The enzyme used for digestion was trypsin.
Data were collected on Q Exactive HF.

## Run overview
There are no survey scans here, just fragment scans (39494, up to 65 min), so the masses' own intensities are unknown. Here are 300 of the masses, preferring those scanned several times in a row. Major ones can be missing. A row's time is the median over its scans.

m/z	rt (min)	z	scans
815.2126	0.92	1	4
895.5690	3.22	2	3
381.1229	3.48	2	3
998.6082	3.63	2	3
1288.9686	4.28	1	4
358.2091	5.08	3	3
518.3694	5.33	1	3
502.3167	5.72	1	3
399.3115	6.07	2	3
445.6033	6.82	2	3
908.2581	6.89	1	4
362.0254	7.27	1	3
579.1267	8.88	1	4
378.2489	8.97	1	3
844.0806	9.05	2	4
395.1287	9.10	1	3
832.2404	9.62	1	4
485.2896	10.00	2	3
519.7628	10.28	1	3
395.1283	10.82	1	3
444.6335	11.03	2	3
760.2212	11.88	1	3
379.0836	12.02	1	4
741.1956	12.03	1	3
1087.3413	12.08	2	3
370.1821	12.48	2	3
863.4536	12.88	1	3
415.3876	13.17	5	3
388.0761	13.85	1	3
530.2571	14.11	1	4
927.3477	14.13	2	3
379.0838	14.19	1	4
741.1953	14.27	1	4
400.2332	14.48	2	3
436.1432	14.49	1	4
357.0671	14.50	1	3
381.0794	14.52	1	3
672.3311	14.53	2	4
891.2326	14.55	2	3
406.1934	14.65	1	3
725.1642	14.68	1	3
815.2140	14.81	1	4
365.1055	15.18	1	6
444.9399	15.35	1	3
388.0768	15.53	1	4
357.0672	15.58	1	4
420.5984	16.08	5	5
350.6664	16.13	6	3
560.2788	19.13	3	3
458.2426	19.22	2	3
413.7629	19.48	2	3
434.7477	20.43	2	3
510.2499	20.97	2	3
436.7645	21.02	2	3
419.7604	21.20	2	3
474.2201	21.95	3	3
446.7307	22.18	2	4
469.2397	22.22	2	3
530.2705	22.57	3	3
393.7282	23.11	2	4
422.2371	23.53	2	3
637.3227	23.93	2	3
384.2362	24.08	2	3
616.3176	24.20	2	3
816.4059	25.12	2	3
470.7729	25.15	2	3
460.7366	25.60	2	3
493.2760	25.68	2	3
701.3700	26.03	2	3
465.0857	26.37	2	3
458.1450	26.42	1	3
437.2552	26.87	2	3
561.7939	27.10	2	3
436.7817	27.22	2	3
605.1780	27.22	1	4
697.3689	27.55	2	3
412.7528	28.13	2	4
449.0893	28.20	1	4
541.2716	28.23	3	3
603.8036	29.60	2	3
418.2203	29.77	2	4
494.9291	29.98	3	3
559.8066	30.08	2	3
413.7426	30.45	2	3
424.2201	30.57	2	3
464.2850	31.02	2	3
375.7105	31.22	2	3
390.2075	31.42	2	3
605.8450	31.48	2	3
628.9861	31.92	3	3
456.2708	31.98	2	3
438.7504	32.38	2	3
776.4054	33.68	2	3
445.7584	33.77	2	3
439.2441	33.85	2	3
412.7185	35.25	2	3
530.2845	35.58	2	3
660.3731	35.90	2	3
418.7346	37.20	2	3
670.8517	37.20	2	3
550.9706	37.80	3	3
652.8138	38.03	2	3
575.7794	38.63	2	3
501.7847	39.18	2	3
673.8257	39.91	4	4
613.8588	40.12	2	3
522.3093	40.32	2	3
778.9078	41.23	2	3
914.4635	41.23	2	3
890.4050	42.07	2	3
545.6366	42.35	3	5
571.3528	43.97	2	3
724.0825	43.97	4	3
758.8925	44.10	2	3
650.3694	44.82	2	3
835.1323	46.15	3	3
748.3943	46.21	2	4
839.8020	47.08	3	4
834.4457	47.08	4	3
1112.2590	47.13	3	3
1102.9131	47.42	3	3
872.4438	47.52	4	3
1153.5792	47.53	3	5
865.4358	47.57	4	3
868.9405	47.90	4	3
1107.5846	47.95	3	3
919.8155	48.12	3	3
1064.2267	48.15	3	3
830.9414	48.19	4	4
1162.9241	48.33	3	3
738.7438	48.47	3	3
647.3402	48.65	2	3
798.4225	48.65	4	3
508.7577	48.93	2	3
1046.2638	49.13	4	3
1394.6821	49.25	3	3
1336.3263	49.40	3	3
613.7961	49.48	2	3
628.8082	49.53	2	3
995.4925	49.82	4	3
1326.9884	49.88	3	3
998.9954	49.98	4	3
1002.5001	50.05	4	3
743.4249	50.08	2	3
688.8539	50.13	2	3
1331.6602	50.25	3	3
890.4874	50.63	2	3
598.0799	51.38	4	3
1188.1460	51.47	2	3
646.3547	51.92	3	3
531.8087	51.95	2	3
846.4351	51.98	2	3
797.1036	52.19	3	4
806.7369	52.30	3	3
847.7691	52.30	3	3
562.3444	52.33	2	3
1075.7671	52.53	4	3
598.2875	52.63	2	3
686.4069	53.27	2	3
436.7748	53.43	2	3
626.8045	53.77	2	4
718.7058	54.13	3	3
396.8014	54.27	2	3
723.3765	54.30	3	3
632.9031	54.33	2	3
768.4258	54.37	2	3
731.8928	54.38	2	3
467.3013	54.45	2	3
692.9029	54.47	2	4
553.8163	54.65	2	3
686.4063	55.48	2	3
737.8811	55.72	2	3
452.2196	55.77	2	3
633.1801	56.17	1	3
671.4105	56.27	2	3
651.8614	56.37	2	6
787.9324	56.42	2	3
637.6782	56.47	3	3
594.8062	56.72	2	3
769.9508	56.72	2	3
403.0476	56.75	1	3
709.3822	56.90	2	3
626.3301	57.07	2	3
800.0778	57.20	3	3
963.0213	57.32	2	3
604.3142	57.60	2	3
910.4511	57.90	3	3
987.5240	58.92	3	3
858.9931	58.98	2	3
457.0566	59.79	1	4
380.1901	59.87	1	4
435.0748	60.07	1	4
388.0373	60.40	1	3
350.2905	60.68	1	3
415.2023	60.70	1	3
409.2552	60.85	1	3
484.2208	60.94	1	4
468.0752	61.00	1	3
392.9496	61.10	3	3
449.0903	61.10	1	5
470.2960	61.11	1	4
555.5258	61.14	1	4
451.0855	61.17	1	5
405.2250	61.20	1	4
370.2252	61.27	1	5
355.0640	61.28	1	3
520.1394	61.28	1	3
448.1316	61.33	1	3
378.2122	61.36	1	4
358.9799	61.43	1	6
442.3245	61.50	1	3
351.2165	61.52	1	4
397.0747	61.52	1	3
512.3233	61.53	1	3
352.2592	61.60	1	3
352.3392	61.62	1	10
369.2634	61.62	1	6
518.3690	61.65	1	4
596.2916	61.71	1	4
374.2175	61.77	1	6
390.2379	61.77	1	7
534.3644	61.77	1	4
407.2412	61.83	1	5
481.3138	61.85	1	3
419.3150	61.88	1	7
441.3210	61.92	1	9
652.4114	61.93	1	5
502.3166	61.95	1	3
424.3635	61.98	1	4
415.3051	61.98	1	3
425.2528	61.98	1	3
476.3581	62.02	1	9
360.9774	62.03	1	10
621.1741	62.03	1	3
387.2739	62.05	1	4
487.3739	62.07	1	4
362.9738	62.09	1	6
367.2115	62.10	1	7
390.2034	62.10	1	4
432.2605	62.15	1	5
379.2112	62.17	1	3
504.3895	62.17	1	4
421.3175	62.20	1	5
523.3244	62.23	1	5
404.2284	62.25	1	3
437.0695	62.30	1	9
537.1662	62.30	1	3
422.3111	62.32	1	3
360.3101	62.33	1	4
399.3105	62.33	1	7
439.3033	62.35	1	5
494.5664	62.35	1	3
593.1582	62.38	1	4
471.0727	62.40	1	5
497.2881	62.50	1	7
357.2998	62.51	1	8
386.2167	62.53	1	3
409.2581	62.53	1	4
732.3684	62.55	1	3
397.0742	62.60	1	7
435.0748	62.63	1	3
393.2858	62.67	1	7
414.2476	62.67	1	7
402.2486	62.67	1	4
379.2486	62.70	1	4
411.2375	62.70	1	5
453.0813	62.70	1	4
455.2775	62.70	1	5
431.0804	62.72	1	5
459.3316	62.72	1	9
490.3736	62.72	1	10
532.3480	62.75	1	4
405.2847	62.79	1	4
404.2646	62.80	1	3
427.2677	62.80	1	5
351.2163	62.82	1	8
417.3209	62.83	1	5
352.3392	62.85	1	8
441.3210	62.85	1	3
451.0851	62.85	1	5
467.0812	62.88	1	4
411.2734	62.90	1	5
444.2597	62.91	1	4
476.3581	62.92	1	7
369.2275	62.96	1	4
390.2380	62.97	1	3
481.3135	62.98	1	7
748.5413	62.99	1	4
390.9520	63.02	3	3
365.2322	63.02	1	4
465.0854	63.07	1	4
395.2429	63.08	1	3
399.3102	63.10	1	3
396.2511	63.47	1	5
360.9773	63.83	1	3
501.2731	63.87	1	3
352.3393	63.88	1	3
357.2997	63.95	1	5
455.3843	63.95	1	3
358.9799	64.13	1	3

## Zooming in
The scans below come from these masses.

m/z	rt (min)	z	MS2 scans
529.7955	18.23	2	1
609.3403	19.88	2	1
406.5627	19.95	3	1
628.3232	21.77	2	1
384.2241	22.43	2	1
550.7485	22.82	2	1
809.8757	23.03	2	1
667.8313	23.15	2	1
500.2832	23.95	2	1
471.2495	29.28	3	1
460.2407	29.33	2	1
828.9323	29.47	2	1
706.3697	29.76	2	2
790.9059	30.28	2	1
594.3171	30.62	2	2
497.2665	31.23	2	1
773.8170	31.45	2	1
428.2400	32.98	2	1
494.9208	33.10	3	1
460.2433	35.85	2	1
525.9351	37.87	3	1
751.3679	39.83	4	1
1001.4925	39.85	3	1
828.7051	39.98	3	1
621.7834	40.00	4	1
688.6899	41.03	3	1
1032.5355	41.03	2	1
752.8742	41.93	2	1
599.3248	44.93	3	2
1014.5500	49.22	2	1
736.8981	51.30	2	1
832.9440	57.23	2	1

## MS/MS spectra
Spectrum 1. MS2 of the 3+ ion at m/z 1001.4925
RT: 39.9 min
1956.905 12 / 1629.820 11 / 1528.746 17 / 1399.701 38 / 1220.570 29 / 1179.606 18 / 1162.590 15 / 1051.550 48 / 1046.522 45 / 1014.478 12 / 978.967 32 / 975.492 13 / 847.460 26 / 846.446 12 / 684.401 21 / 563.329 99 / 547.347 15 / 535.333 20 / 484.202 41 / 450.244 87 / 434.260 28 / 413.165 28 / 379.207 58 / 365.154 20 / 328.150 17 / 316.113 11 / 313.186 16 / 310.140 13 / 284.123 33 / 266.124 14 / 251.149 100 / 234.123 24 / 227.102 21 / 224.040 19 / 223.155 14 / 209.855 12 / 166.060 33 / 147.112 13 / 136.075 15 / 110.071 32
First choice: IHQALPADEAPETTEGYQGFYHLSSIK
Estimated confidence: 0.99
Peak annotations: 147.112 y1; 434.260 y4; 547.347 y5; 684.401 y6; 847.460 y7; 1051.550 y9; 1179.606 y10; 1399.701 y12; 1528.746 y13; 1956.905 y17; 978.967 y17++; 1014.478 y18++; 1220.570 y22++; 251.149 b2; 379.207 b3; 450.244 b4; 563.329 b5; 846.446 b8; 975.492 b9; 1046.522 b10; 1162.590 y10-NH3; 223.155 a2; 535.333 a5; 227.102 internal PE; 266.124 internal HQ; 284.123 internal PAD; 310.140 internal PET-H2O; 313.186 internal QAL; 316.113 internal ADE; 328.150 internal PET; 413.165 internal PADE; 484.202 internal PADEA; 110.071 H immonium; 136.075 Y immonium

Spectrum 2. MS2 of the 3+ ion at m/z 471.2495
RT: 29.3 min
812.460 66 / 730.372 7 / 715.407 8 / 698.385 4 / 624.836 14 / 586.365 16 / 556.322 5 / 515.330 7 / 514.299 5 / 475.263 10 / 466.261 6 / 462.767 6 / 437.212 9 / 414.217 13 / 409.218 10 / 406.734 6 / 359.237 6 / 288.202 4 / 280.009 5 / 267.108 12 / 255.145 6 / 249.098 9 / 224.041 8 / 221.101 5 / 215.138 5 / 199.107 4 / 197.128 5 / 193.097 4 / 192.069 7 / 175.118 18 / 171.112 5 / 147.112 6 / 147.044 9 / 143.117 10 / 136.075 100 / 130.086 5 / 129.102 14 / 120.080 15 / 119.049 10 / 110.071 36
First choice: YGIEHPEAGVALR
Estimated confidence: 0.99
Peak annotations: 175.118 y1; 288.202 y2; 359.237 y3; 515.330 y5; 586.365 y6; 715.407 y7; 812.460 y8; 406.734 y8++; 475.263 y9++; 624.836 y12++; 698.385 y7-NH3; 466.261 y9-H2O++; 193.097 a2; 143.117 internal GI-CO; 171.112 internal GI; 249.098 internal EH-H2O; 267.108 internal EH; 437.212 internal GIEH; 110.071 H immonium; 136.075 Y immonium

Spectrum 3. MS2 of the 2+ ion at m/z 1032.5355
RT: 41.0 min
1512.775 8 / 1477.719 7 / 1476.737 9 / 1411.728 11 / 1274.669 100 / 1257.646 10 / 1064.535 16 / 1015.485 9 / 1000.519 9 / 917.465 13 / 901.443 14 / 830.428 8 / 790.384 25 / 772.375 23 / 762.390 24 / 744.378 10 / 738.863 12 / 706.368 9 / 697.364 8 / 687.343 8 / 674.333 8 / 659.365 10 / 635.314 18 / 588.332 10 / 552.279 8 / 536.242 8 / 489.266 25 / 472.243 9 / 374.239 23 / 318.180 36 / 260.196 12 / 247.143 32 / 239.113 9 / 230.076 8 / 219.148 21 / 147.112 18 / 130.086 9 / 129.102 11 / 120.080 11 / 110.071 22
First choice: VFAYATHPIFSGNAVDNIK
Estimated confidence: 0.99
Peak annotations: 147.112 y1; 260.196 y2; 374.239 y3; 489.266 y4; 588.332 y5; 659.365 y6; 830.428 y8; 917.465 y9; 1064.535 y10; 1274.669 y12; 1411.728 y13; 706.368 y13++; 1512.775 y14; 247.143 b2; 318.180 b3; 552.279 b5; 790.384 b7; 1000.519 b9; 738.863 b14++; 129.102 y1-H2O; 130.086 y1-NH3; 472.243 y4-NH3; 1257.646 y12-NH3; 697.364 y13-H2O++; 635.314 b6-H2O; 772.375 b7-H2O; 219.148 a2; 762.390 a7; 230.076 internal DN; 239.113 internal TH; 110.071 H immonium; 120.080 F immonium

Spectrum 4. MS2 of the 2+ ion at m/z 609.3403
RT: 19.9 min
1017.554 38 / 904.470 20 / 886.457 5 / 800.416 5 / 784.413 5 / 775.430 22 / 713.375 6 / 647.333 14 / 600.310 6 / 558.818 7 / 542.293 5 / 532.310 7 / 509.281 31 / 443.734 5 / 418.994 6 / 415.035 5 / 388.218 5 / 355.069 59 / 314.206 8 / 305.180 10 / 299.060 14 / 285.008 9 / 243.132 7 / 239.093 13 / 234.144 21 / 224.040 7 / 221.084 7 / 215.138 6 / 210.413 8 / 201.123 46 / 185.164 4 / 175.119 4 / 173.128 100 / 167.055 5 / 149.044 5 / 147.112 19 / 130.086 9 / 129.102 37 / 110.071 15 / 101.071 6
First choice: TVLEKDNIASK
Estimated confidence: 0.99
Peak annotations: 147.112 y1; 234.144 y2; 305.180 y3; 532.310 y5; 647.333 y6; 775.430 y7; 388.218 y7++; 904.470 y8; 1017.554 y9; 509.281 y9++; 558.818 y10++; 201.123 b2; 314.206 b3; 800.416 b7; 129.102 y1-H2O; 130.086 y1-NH3; 886.457 y8-H2O; 443.734 y8-H2O++; 173.128 a2; 215.138 internal LE-CO; 243.132 internal LE

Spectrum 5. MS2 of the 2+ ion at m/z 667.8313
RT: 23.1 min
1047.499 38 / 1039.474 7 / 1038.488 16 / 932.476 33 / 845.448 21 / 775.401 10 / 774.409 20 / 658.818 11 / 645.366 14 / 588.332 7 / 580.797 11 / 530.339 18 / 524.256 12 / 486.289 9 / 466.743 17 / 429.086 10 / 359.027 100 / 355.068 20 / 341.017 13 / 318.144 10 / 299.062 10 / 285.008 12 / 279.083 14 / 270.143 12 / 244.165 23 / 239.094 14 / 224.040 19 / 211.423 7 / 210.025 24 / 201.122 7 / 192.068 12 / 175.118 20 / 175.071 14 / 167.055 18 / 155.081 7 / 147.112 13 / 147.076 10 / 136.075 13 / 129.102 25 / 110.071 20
First choice: SSLDSAEDKLNR
Estimated confidence: 0.99
Peak annotations: 175.118 y1; 530.339 y4; 645.366 y5; 774.409 y6; 845.448 y7; 932.476 y8; 466.743 y8++; 1047.499 y9; 524.256 y9++; 580.797 y10++; 175.071 b2; 270.143 b3-H2O; 147.076 a2; 658.818 parent-H2O++

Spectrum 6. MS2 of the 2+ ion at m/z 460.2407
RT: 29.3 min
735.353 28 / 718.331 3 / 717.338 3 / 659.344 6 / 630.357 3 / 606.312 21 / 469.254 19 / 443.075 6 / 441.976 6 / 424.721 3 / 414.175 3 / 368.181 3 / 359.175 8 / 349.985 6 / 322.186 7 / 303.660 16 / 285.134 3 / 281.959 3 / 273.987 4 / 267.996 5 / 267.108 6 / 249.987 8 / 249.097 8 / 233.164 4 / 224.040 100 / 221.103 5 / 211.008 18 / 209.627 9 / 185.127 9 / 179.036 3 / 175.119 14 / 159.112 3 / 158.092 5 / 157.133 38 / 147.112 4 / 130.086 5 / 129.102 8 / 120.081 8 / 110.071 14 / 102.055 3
First choice: AIEHFFR
Estimated confidence: 0.99
Peak annotations: 175.119 y1; 322.186 y2; 469.254 y3; 606.312 y4; 303.660 y4++; 735.353 y5; 368.181 y5++; 424.721 y6++; 185.127 b2; 158.092 y1-NH3; 717.338 y5-H2O; 718.331 y5-NH3; 359.175 y5-H2O++; 157.133 a2; 249.097 internal EH-H2O; 267.108 internal EH; 285.134 internal HF; 414.175 internal EHF; 102.055 E immonium; 110.071 H immonium; 120.081 F immonium

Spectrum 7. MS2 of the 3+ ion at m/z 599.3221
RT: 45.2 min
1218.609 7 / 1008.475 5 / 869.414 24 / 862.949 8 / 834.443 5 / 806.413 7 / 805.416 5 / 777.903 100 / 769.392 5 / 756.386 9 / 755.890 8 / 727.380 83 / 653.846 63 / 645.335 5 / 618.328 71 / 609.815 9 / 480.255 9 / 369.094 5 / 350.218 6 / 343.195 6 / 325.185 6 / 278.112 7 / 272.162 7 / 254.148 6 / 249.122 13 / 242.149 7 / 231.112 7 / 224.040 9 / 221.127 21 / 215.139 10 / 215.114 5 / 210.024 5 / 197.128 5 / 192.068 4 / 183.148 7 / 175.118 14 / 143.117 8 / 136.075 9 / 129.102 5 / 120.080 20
First choice: AGITFAPIRPYEFTGR
Estimated confidence: 0.99
Peak annotations: 175.118 y1; 480.255 y4; 869.414 y7; 618.328 y10++; 653.846 y11++; 727.380 y12++; 777.903 y13++; 834.443 y14++; 862.949 y15++; 242.149 b3; 343.195 b4; 215.114 y2-NH3; 609.815 y10-NH3++; 645.335 y11-NH3++; 769.392 y13-NH3++; 325.185 b4-H2O; 197.128 internal IT-H2O; 215.139 internal IT; 221.127 internal TF-CO; 231.112 internal TF-H2O; 249.122 internal TF; 120.080 F immonium; 136.075 Y immonium

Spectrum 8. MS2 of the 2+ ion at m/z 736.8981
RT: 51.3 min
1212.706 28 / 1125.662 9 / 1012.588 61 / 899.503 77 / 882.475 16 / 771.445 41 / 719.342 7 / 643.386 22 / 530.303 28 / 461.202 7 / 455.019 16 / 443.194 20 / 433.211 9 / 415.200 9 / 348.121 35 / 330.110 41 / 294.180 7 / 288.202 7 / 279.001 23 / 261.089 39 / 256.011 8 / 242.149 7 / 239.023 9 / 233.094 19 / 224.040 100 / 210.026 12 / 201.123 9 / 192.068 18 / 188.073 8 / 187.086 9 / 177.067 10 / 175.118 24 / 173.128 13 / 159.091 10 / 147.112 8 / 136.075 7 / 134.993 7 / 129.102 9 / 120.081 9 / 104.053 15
First choice: MESIIQQINQLR
Estimated confidence: 0.99
Peak annotations: 175.118 y1; 288.202 y2; 530.303 y4; 643.386 y5; 771.445 y6; 899.503 y7; 1012.588 y8; 1125.662 y9; 1212.706 y10; 261.089 b2; 348.121 b3; 461.202 b4; 882.475 y7-NH3; 330.110 b3-H2O; 443.194 b4-H2O; 233.094 a2; 433.211 a4; 173.128 internal SI-CO; 201.123 internal SI; 242.149 internal IQ; 104.053 M immonium

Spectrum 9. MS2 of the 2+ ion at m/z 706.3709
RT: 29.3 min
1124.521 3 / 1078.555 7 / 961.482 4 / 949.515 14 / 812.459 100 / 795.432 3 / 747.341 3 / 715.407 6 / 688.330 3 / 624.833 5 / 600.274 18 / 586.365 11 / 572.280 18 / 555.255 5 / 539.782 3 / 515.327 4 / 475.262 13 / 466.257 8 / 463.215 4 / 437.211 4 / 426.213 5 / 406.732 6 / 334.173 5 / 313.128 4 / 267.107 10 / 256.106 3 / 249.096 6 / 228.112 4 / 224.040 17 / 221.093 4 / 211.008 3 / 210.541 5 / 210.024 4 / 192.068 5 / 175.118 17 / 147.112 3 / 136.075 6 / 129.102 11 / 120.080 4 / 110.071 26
Same neutral mass as scan 2, at another charge and at about the same time. Recurring here: that scan's y1, y5, y6, y7, y8, y8++, y9++ and y12++.
First choice: YGIEHPEAGVALR
Estimated confidence: 0.99
Peak annotations: 175.118 y1; 515.327 y5; 586.365 y6; 715.407 y7; 812.459 y8; 406.732 y8++; 949.515 y9; 475.262 y9++; 1078.555 y10; 539.782 y10++; 624.833 y12++; 221.093 b2; 334.173 b3; 463.215 b4; 600.274 b5; 1124.521 b11; 795.432 y8-NH3; 466.257 y9-H2O++; 572.280 a5; 249.096 internal EH-H2O; 267.107 internal EH; 437.211 internal GIEH; 110.071 H immonium; 136.075 Y immonium

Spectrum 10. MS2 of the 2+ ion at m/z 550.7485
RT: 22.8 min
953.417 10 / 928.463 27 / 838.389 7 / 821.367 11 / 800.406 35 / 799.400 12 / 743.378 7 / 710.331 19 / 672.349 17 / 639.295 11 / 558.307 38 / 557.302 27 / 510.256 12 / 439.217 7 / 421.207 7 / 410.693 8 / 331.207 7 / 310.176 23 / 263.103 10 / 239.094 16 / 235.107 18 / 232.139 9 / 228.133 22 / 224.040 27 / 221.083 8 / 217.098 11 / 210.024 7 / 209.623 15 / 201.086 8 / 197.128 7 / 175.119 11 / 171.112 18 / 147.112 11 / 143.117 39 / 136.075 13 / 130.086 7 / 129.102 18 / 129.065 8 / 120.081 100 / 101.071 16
First choice: FDQAEAEYK
Estimated confidence: 0.99
Peak annotations: 147.112 y1; 310.176 y2; 439.217 y3; 510.256 y4; 639.295 y5; 710.331 y6; 838.389 y7; 953.417 y8; 263.103 b2; 129.102 y1-H2O; 130.086 y1-NH3; 421.207 y3-H2O; 821.367 y7-NH3; 410.693 y7-H2O++; 235.107 a2; 201.086 internal AE; 101.071 Q immonium; 120.081 F immonium; 136.075 Y immonium
Another precursor seems to contribute: GLGAGANPEVGR, 2+, precursor 549.29. Ions: 171.112 b2; 175.119 y1; 228.133 b3; 232.139 y2; 331.207 y3; 557.302 y5; 799.400 y8

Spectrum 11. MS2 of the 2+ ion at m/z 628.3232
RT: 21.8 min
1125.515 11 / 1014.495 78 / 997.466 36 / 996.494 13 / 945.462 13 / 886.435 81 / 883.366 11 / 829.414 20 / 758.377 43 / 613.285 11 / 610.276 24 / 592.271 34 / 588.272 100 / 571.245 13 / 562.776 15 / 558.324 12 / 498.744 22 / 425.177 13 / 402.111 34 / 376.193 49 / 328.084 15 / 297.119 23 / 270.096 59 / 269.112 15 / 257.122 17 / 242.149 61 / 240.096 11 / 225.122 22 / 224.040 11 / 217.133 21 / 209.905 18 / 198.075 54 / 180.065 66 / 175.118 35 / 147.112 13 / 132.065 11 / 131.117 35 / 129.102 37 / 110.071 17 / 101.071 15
First choice: IQQGAGLPDSNR
Estimated confidence: 0.99
Peak annotations: 175.118 y1; 376.193 y3; 588.272 y5; 758.377 y7; 829.414 y8; 886.435 y9; 1014.495 y10; 242.149 b2; 571.245 y5-NH3; 997.466 y10-NH3; 498.744 y10-H2O++; 562.776 y11-H2O++; 225.122 b2-NH3; 257.122 internal QQ; 101.071 Q immonium

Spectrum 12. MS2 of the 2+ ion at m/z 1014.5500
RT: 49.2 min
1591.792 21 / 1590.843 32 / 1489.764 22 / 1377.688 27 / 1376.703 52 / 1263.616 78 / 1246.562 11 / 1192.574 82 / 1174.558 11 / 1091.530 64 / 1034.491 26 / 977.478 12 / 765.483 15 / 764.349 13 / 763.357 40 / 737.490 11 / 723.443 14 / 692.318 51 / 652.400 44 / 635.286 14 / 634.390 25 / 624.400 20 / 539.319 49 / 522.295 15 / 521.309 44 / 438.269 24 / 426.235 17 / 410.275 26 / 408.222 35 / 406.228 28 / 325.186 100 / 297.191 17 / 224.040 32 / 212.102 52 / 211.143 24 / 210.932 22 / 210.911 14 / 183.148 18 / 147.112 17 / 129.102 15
First choice: LPNITLLATGGTIAGGGDSATK
Estimated confidence: 0.99
Peak annotations: 147.112 y1; 406.228 y4; 692.318 y8; 763.357 y9; 977.478 y11; 1091.530 y13; 1192.574 y14; 1263.616 y15; 1376.703 y16; 1489.764 y17; 1590.843 y18; 211.143 b2; 325.186 b3; 438.269 b4; 539.319 b5; 652.400 b6; 765.483 b7; 129.102 y1-H2O; 1174.558 y14-H2O; 521.309 b5-H2O; 522.295 b5-NH3; 634.390 b6-H2O; 183.148 a2; 297.191 a3; 410.275 a4; 737.490 a7; 212.102 internal PN; 426.235 internal PNIT

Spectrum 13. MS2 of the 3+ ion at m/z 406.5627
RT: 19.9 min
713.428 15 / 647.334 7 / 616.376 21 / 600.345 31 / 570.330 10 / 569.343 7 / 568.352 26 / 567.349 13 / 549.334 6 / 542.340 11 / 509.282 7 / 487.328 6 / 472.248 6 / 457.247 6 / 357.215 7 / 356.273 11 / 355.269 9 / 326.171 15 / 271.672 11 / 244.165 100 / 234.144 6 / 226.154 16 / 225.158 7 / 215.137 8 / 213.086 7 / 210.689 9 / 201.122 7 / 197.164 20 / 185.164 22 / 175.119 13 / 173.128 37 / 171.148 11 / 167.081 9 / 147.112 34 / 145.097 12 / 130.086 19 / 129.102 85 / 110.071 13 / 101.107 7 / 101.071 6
The same neutral mass as scan 4, at another charge and at about the same time. Shared peaks include scan 4's b2, y1, y2, y6 and y9++.
First choice: TVLEKDNIASK
Estimated confidence: 0.99
Peak annotations: 147.112 y1; 234.144 y2; 647.334 y6; 509.282 y9++; 201.122 b2; 457.247 b8++; 129.102 y1-H2O; 130.086 y1-NH3; 173.128 a2; 101.107 K immonium

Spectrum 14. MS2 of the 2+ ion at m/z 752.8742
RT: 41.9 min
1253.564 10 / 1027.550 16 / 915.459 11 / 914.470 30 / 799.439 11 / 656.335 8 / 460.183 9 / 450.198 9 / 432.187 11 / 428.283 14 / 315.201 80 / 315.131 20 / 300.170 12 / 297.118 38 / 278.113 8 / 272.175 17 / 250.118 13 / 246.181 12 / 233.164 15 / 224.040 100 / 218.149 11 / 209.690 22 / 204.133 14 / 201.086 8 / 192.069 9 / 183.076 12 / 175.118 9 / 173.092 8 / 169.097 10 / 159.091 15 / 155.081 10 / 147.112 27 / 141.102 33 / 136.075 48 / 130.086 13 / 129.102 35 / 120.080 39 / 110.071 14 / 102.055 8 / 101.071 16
First choice: EANYIDGQWLPAK
Estimated confidence: 0.99
Peak annotations: 147.112 y1; 218.149 y2; 315.201 y3; 428.283 y4; 799.439 y7; 914.470 y8; 1027.550 y9; 201.086 b2; 315.131 b3; 129.102 y1-H2O; 130.086 y1-NH3; 183.076 b2-H2O; 297.118 b3-H2O; 460.183 b4-H2O; 102.055 a1; 173.092 a2; 141.102 internal PA-CO; 169.097 internal PA; 250.118 internal NY-CO; 272.175 internal WL-CO; 278.113 internal NY; 300.170 internal WL; 101.071 Q immonium; 136.075 Y immonium; 159.091 W immonium

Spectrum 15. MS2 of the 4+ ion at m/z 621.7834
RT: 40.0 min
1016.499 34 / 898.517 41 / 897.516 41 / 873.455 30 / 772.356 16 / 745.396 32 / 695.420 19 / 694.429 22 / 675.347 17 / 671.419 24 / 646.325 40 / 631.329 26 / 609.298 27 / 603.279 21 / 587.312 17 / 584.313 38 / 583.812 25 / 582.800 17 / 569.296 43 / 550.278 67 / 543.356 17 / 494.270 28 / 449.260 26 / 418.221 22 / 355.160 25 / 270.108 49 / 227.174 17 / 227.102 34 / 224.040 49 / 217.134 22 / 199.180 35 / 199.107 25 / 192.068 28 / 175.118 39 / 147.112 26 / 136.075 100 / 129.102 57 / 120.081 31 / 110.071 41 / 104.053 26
First choice: NDDGRGDESNYPFTLHIDYQK
Estimated confidence: 0.60
Competing matches: anything else (0.40)
Peak annotations: 147.112 y1; 582.800 y9++; 631.329 y10++; 129.102 y1-H2O; 110.071 H immonium; 120.081 F immonium; 136.075 Y immonium

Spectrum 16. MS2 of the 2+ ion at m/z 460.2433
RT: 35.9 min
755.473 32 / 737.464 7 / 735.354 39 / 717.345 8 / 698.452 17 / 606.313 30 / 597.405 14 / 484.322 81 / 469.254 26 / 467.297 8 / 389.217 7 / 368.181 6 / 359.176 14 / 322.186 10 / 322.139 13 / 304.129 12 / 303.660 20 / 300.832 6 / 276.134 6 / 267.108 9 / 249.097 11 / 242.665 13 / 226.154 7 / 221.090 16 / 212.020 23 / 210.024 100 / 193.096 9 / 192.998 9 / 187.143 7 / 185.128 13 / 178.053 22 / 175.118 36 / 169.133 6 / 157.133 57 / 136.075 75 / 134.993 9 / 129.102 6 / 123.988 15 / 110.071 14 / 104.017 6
Same precursor as scan 6, but 7 min later. Recurring here: that scan's b2, y1, y2, y3, y4, y4++, y5 and y5++.
First choice: AIEHFFR
Estimated confidence: 0.98
Peak annotations: 175.118 y1; 322.186 y2; 469.254 y3; 606.313 y4; 303.660 y4++; 735.354 y5; 368.181 y5++; 185.128 b2; 717.345 y5-H2O; 359.176 y5-H2O++; 157.133 a2; 110.071 H immonium
Another precursor seems to contribute: YGTLPLVR, 2+, precursor 459.77. Ions: 221.090 b2; 322.139 b3; 484.322 y4; 597.405 y5; 698.452 y6; 755.473 y7

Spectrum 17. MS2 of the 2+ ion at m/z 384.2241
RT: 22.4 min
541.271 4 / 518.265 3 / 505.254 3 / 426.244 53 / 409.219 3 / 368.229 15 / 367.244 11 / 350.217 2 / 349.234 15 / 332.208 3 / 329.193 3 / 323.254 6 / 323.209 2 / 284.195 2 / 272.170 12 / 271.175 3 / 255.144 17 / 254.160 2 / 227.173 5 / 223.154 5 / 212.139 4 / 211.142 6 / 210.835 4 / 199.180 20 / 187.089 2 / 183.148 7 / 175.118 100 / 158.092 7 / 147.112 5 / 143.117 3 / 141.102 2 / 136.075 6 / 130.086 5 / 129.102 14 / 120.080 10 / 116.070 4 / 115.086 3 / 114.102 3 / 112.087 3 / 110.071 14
First choice: LIDPGPR
Estimated confidence: 0.80
Competing matches: anything else (0.20)
Peak annotations: 175.118 y1; 272.170 y2; 329.193 y3; 426.244 y4; 541.271 y5; 227.173 b2; 158.092 y1-NH3; 254.160 y2-H2O; 255.144 y2-NH3; 409.219 y4-NH3; 199.180 a2; 112.087 R-NH3 immonium

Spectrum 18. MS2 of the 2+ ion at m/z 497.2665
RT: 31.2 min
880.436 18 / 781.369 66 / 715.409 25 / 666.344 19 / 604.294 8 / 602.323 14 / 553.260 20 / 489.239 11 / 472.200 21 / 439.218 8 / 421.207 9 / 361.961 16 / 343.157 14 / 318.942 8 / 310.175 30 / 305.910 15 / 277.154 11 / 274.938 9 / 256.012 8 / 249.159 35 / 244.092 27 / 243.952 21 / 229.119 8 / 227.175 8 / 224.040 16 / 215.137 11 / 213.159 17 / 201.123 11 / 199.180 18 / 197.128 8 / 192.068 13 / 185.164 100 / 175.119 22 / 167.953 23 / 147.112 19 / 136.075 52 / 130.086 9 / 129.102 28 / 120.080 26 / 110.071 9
First choice: LVDINEYK
Estimated confidence: 0.99
Peak annotations: 147.112 y1; 310.175 y2; 439.218 y3; 553.260 y4; 666.344 y5; 781.369 y6; 880.436 y7; 213.159 b2; 129.102 y1-H2O; 130.086 y1-NH3; 421.207 y3-H2O; 185.164 a2; 201.123 internal DI-CO; 229.119 internal DI; 244.092 internal NE; 343.157 internal DIN; 472.200 internal DINE; 136.075 Y immonium

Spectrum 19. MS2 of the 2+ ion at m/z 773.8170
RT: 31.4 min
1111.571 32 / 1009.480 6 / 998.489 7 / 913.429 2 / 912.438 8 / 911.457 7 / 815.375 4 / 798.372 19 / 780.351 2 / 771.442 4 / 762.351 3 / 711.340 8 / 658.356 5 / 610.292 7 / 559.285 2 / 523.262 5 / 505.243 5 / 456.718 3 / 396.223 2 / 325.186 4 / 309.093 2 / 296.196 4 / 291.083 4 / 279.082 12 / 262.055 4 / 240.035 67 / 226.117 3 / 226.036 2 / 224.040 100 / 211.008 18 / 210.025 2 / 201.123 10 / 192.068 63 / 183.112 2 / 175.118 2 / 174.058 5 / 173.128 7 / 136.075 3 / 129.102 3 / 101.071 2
First choice: unassigned

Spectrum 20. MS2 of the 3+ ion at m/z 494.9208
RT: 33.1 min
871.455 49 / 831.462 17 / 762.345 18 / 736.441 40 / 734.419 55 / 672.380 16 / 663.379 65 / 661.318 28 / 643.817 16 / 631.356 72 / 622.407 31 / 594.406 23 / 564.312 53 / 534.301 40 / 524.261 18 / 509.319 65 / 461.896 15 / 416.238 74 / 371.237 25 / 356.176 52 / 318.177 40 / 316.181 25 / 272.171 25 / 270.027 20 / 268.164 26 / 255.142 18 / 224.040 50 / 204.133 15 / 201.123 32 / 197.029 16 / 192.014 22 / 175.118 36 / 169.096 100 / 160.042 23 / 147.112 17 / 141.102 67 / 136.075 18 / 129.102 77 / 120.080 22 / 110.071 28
First choice: VPGTEQPLHYWR
Estimated confidence: 0.90
Peak annotations: 175.118 y1; 524.261 y3; 661.318 y4; 871.455 y6; 643.817 y10++; 461.896 y11+++; 110.071 H immonium; 136.075 Y immonium

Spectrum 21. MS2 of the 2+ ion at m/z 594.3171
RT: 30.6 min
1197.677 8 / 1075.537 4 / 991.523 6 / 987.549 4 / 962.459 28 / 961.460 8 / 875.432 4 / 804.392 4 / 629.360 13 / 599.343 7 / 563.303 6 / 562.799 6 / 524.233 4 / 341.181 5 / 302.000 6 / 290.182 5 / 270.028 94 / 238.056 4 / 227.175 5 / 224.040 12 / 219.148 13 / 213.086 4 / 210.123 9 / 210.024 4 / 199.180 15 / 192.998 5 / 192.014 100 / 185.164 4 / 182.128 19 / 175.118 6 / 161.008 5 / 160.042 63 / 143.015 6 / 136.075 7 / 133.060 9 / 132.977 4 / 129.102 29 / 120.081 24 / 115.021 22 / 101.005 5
First choice: ILSAEEELQR
Estimated confidence: 0.60
Competing matches: anything else (0.40)
Peak annotations: 175.118 y1; 961.460 y8; 227.175 b2; 199.180 a2

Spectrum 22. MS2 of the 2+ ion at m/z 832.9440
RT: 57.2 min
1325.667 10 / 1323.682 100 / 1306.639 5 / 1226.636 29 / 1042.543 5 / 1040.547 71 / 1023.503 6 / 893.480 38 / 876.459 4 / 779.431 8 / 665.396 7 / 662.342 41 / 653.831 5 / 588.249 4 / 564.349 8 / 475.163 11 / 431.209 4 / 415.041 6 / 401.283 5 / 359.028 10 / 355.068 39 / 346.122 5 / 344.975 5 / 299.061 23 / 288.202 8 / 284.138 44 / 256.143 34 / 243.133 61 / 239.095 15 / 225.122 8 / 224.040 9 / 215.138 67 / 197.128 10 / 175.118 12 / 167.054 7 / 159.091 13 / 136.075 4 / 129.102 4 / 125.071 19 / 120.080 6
First choice: EIVPWFNNTYILR
Estimated confidence: 0.99
Peak annotations: 175.118 y1; 288.202 y2; 401.283 y3; 564.349 y4; 665.396 y5; 779.431 y6; 893.480 y7; 1040.547 y8; 1226.636 y9; 1323.682 y10; 662.342 y10++; 243.133 b2; 876.459 y7-NH3; 653.831 y10-NH3++; 225.122 b2-H2O; 215.138 a2; 197.128 internal VP; 256.143 internal PW-CO; 284.138 internal PW; 431.209 internal PWF; 120.080 F immonium; 136.075 Y immonium; 159.091 W immonium

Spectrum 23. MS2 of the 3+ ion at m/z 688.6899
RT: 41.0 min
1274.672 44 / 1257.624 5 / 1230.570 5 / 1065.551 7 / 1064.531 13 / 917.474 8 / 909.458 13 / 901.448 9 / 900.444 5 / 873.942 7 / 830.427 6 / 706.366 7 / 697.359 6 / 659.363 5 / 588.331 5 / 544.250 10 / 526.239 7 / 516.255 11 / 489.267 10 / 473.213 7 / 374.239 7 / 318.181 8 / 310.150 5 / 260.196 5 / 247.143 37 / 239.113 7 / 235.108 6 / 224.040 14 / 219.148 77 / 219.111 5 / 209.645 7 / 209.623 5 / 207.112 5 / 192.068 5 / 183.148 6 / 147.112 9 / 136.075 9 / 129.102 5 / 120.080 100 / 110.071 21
The same neutral mass as scan 3, in a different charge state and at about the same time. The peaks in common include that scan's y4, y5, y6, y8, y9, y10, y12 and y13++.
First choice: VFAYATHPIFSGNAVDNIK
Estimated confidence: 0.99
Peak annotations: 147.112 y1; 260.196 y2; 374.239 y3; 489.267 y4; 588.331 y5; 659.363 y6; 830.427 y8; 917.474 y9; 1064.531 y10; 1274.672 y12; 706.366 y13++; 873.942 y16++; 909.458 y17++; 247.143 b2; 318.181 b3; 129.102 y1-H2O; 900.444 y9-NH3; 697.359 y13-H2O++; 219.148 a2; 207.112 internal AY-CO; 219.111 internal FA; 235.108 internal AY; 239.113 internal TH; 310.150 internal ATH; 473.213 internal YATH; 110.071 H immonium; 120.080 F immonium; 136.075 Y immonium

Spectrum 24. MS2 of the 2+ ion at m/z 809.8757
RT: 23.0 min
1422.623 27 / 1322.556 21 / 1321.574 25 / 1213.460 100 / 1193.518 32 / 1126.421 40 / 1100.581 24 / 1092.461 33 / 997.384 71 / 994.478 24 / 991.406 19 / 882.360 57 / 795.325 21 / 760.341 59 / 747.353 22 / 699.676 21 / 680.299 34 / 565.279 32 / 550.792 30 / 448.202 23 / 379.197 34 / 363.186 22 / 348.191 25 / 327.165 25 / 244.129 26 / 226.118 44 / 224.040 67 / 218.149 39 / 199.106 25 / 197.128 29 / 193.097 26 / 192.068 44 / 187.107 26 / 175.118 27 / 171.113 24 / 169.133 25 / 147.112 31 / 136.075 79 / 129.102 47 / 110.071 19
First choice: VPTGATTEDAEVDDAK
Estimated confidence: 0.99
Peak annotations: 147.112 y1; 218.149 y2; 448.202 y4; 747.353 y7; 991.406 y9; 1092.461 y10; 1193.518 y11; 1321.574 y13; 1422.623 y14; 760.341 y15++; 197.128 b2; 129.102 y1-H2O; 169.133 a2; 327.165 internal PTGA

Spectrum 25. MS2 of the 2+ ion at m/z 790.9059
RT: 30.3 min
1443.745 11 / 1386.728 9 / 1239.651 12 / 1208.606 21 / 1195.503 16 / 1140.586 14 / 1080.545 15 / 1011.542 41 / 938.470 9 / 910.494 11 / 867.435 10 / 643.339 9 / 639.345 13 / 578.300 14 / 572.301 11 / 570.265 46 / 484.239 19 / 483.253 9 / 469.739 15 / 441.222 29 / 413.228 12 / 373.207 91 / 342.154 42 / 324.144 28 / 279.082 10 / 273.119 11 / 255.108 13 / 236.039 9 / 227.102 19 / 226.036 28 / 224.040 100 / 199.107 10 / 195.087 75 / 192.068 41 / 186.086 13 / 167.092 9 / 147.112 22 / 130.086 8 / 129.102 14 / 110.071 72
First choice: HGFVEPSLAAAQPEK
Estimated confidence: 0.99
Peak annotations: 147.112 y1; 373.207 y3; 572.301 y5; 643.339 y6; 1011.542 y10; 1140.586 y11; 1239.651 y12; 1386.728 y13; 1443.745 y14; 195.087 b2; 342.154 b3; 441.222 b4; 570.265 b5; 867.435 b8; 938.470 b9; 469.739 b9++; 1080.545 b11; 1208.606 b12; 129.102 y1-H2O; 130.086 y1-NH3; 483.253 y4-H2O; 484.239 y4-NH3; 324.144 b3-H2O; 167.092 a2; 413.228 a4; 199.107 internal EP-CO; 227.102 internal EP; 110.071 H immonium

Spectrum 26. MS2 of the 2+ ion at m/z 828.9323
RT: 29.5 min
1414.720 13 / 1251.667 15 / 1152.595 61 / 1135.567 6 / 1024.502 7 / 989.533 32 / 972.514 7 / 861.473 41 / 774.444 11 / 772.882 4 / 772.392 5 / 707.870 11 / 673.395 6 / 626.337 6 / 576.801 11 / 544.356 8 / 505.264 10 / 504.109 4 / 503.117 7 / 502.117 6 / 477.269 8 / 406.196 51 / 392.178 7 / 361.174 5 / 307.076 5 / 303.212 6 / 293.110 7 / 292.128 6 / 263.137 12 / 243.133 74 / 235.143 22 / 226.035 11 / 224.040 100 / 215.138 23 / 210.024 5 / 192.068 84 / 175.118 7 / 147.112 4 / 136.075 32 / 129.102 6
First choice: IEYVYQSTEQLRK
Estimated confidence: 0.99
Peak annotations: 147.112 y1; 303.212 y2; 544.356 y4; 673.395 y5; 774.444 y6; 861.473 y7; 989.533 y8; 1152.595 y9; 576.801 y9++; 1251.667 y10; 626.337 y10++; 1414.720 y11; 707.870 y11++; 772.392 y12++; 243.133 b2; 406.196 b3; 505.264 b4; 129.102 y1-H2O; 972.514 y8-NH3; 1135.567 y9-NH3; 215.138 a2; 477.269 a4; 235.143 internal YV-CO; 263.137 internal YV; 292.128 internal YQ; 293.110 internal EY; 392.178 internal EYV; 136.075 Y immonium

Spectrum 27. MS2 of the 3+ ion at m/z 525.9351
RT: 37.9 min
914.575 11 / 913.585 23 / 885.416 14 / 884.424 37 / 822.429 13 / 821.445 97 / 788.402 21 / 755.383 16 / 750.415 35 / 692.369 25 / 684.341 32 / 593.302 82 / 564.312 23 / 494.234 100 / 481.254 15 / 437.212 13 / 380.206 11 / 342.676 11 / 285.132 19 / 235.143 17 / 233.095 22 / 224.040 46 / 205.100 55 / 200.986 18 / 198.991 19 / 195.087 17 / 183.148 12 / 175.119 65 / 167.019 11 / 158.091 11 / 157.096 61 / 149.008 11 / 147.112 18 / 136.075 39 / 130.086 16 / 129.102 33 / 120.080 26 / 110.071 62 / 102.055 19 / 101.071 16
First choice: HFLTQGAEVVGFDR
Estimated confidence: 0.99
Peak annotations: 175.119 y1; 437.212 y3; 494.234 y4; 593.302 y5; 692.369 y6; 285.132 b2; 684.341 b6; 342.676 b6++; 755.383 b7; 884.424 b8; 158.091 y1-NH3; 380.206 b3-H2O; 481.254 b4-H2O; 129.102 internal VG-CO; 157.096 internal VG; 101.071 Q immonium; 102.055 E immonium; 110.071 H immonium; 120.080 F immonium

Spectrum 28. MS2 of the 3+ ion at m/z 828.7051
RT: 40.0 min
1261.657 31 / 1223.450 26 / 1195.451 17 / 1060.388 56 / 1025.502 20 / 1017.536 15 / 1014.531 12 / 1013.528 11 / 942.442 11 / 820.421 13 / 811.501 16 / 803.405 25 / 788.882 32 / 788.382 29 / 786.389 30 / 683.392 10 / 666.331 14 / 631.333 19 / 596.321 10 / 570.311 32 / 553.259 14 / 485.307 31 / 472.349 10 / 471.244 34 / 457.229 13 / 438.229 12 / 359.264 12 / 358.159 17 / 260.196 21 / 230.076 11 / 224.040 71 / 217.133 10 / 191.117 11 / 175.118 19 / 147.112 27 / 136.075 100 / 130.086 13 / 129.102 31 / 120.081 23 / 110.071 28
First choice: NDDGRGDESNYPFTLHIDYQK
Estimated confidence: 0.90
Peak annotations: 147.112 y1; 438.229 y3; 553.259 y4; 803.405 y6; 1017.536 y8; 1261.657 y10; 631.333 y10++; 230.076 b2; 1060.388 b10; 1223.450 b11; 129.102 y1-H2O; 130.086 y1-NH3; 1195.451 a11; 110.071 H immonium; 120.081 F immonium; 136.075 Y immonium

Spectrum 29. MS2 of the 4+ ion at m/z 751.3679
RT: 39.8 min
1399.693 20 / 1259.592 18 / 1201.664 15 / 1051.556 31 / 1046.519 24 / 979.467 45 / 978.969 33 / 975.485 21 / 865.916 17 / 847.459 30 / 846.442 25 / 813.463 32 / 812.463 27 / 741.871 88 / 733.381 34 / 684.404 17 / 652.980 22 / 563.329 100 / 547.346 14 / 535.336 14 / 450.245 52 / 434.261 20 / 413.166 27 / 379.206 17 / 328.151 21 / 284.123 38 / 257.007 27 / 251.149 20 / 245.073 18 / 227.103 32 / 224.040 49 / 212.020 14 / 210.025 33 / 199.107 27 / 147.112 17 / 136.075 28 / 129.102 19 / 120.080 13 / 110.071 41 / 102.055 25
The same neutral mass as scan 1, in a different charge state and at about the same time. The peaks in common include that scan's y1, y4, y5, y6, y7, y9, y12 and y17++.
First choice: IHQALPADEAPETTEGYQGFYHLSSIK
Estimated confidence: 0.99
Peak annotations: 147.112 y1; 434.261 y4; 547.346 y5; 684.404 y6; 847.459 y7; 1051.556 y9; 1399.693 y12; 865.916 y15++; 978.969 y17++; 652.980 y17+++; 251.149 b2; 379.206 b3; 450.245 b4; 563.329 b5; 846.442 b8; 975.485 b9; 1046.519 b10; 129.102 y1-H2O; 535.336 a5; 199.107 internal PE-CO; 227.103 internal PE; 245.073 internal DE; 284.123 internal PAD; 328.151 internal PET; 413.166 internal PADE; 102.055 E immonium; 110.071 H immonium; 120.080 F immonium; 136.075 Y immonium; 979.467 y17++ isotope

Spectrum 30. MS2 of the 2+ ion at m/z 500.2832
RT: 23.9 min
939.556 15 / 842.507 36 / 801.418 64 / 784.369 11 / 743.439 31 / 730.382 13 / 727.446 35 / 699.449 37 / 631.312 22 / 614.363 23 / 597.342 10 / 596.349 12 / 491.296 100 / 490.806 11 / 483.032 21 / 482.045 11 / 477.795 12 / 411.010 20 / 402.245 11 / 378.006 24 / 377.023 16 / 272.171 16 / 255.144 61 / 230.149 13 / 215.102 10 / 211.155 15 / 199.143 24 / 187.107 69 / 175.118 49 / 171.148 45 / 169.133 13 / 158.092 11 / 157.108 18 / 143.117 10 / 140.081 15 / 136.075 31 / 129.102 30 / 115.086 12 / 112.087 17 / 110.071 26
First choice: VVAVNDINR
Estimated confidence: 0.99
Peak annotations: 175.118 y1; 402.245 y3; 631.312 y5; 730.382 y6; 801.418 y7; 199.143 b2; 157.108 y1-H2O; 158.092 y1-NH3; 171.148 a2; 112.087 R-NH3 immonium

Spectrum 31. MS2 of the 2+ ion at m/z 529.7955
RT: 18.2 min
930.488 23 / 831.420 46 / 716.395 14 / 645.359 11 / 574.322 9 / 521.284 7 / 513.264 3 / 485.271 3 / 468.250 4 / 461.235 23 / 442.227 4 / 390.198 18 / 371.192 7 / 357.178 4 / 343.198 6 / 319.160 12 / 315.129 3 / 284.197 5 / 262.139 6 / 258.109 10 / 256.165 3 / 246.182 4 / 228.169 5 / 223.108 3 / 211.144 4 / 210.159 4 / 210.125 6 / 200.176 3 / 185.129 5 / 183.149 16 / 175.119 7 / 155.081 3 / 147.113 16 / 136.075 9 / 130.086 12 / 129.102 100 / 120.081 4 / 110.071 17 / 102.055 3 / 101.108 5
First choice: KVDAAIAAGDK
Estimated confidence: 0.99
Peak annotations: 147.113 y1; 262.139 y2; 319.160 y3; 390.198 y4; 461.235 y5; 574.322 y6; 645.359 y7; 716.395 y8; 831.420 y9; 930.488 y10; 228.169 b2; 343.198 b3; 485.271 b5; 129.102 y1-H2O; 130.086 y1-NH3; 210.159 b2-H2O; 211.144 b2-NH3; 101.108 a1; 200.176 a2; 521.284 parent-NH3++; 185.129 internal AI; 256.165 internal AAI; 258.109 internal DAA; 315.129 internal AAGD; 357.178 internal VDAA; 371.192 internal DAAI

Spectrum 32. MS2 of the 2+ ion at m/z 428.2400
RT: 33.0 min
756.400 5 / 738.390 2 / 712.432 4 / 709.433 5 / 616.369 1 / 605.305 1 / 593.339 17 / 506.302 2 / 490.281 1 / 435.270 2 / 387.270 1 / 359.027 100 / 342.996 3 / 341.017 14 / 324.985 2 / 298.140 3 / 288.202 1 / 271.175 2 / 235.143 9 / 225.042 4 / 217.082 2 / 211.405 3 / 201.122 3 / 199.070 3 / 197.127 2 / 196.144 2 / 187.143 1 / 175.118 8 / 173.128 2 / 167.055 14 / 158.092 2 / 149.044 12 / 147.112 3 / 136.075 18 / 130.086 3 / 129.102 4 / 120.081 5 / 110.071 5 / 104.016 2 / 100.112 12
First choice: VYSAFIR
Estimated confidence: 0.99
Peak annotations: 175.118 y1; 288.202 y2; 435.270 y3; 506.302 y4; 593.339 y5; 756.400 y6; 158.092 y1-NH3; 271.175 y2-NH3; 738.390 y6-H2O; 235.143 a2; 120.081 F immonium; 136.075 Y immonium

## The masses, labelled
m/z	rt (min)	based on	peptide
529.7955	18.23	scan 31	KVDAAIAAGDK
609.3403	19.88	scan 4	TVLEKDNIASK
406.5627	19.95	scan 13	TVLEKDNIASK
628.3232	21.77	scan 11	IQQGAGLPDSNR
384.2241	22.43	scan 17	LIDPGPR (uncertain)
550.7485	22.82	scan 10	FDQAEAEYK
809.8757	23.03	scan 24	VPTGATTEDAEVDDAK
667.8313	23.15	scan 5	SSLDSAEDKLNR
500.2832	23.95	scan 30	VVAVNDINR
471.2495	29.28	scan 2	YGIEHPEAGVALR
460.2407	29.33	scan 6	AIEHFFR
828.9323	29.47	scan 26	IEYVYQSTEQLRK
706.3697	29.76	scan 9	YGIEHPEAGVALR
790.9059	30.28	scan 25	HGFVEPSLAAAQPEK
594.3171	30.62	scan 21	ILSAEEELQR (uncertain)
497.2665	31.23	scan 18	LVDINEYK
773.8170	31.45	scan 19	not assigned
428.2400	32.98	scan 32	VYSAFIR
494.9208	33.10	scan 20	VPGTEQPLHYWR
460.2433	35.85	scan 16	AIEHFFR
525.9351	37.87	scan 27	HFLTQGAEVVGFDR
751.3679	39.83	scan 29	IHQALPADEAPETTEGYQGFYHLSSIK
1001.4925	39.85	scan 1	IHQALPADEAPETTEGYQGFYHLSSIK
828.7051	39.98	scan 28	NDDGRGDESNYPFTLHIDYQK
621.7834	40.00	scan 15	NDDGRGDESNYPFTLHIDYQK (uncertain)
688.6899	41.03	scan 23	VFAYATHPIFSGNAVDNIK
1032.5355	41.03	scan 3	VFAYATHPIFSGNAVDNIK
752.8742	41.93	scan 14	EANYIDGQWLPAK
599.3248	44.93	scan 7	AGITFAPIRPYEFTGR
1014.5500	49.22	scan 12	LPNITLLATGGTIAGGGDSATK
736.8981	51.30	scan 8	MESIIQQINQLR
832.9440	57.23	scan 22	EIVPWFNNTYILR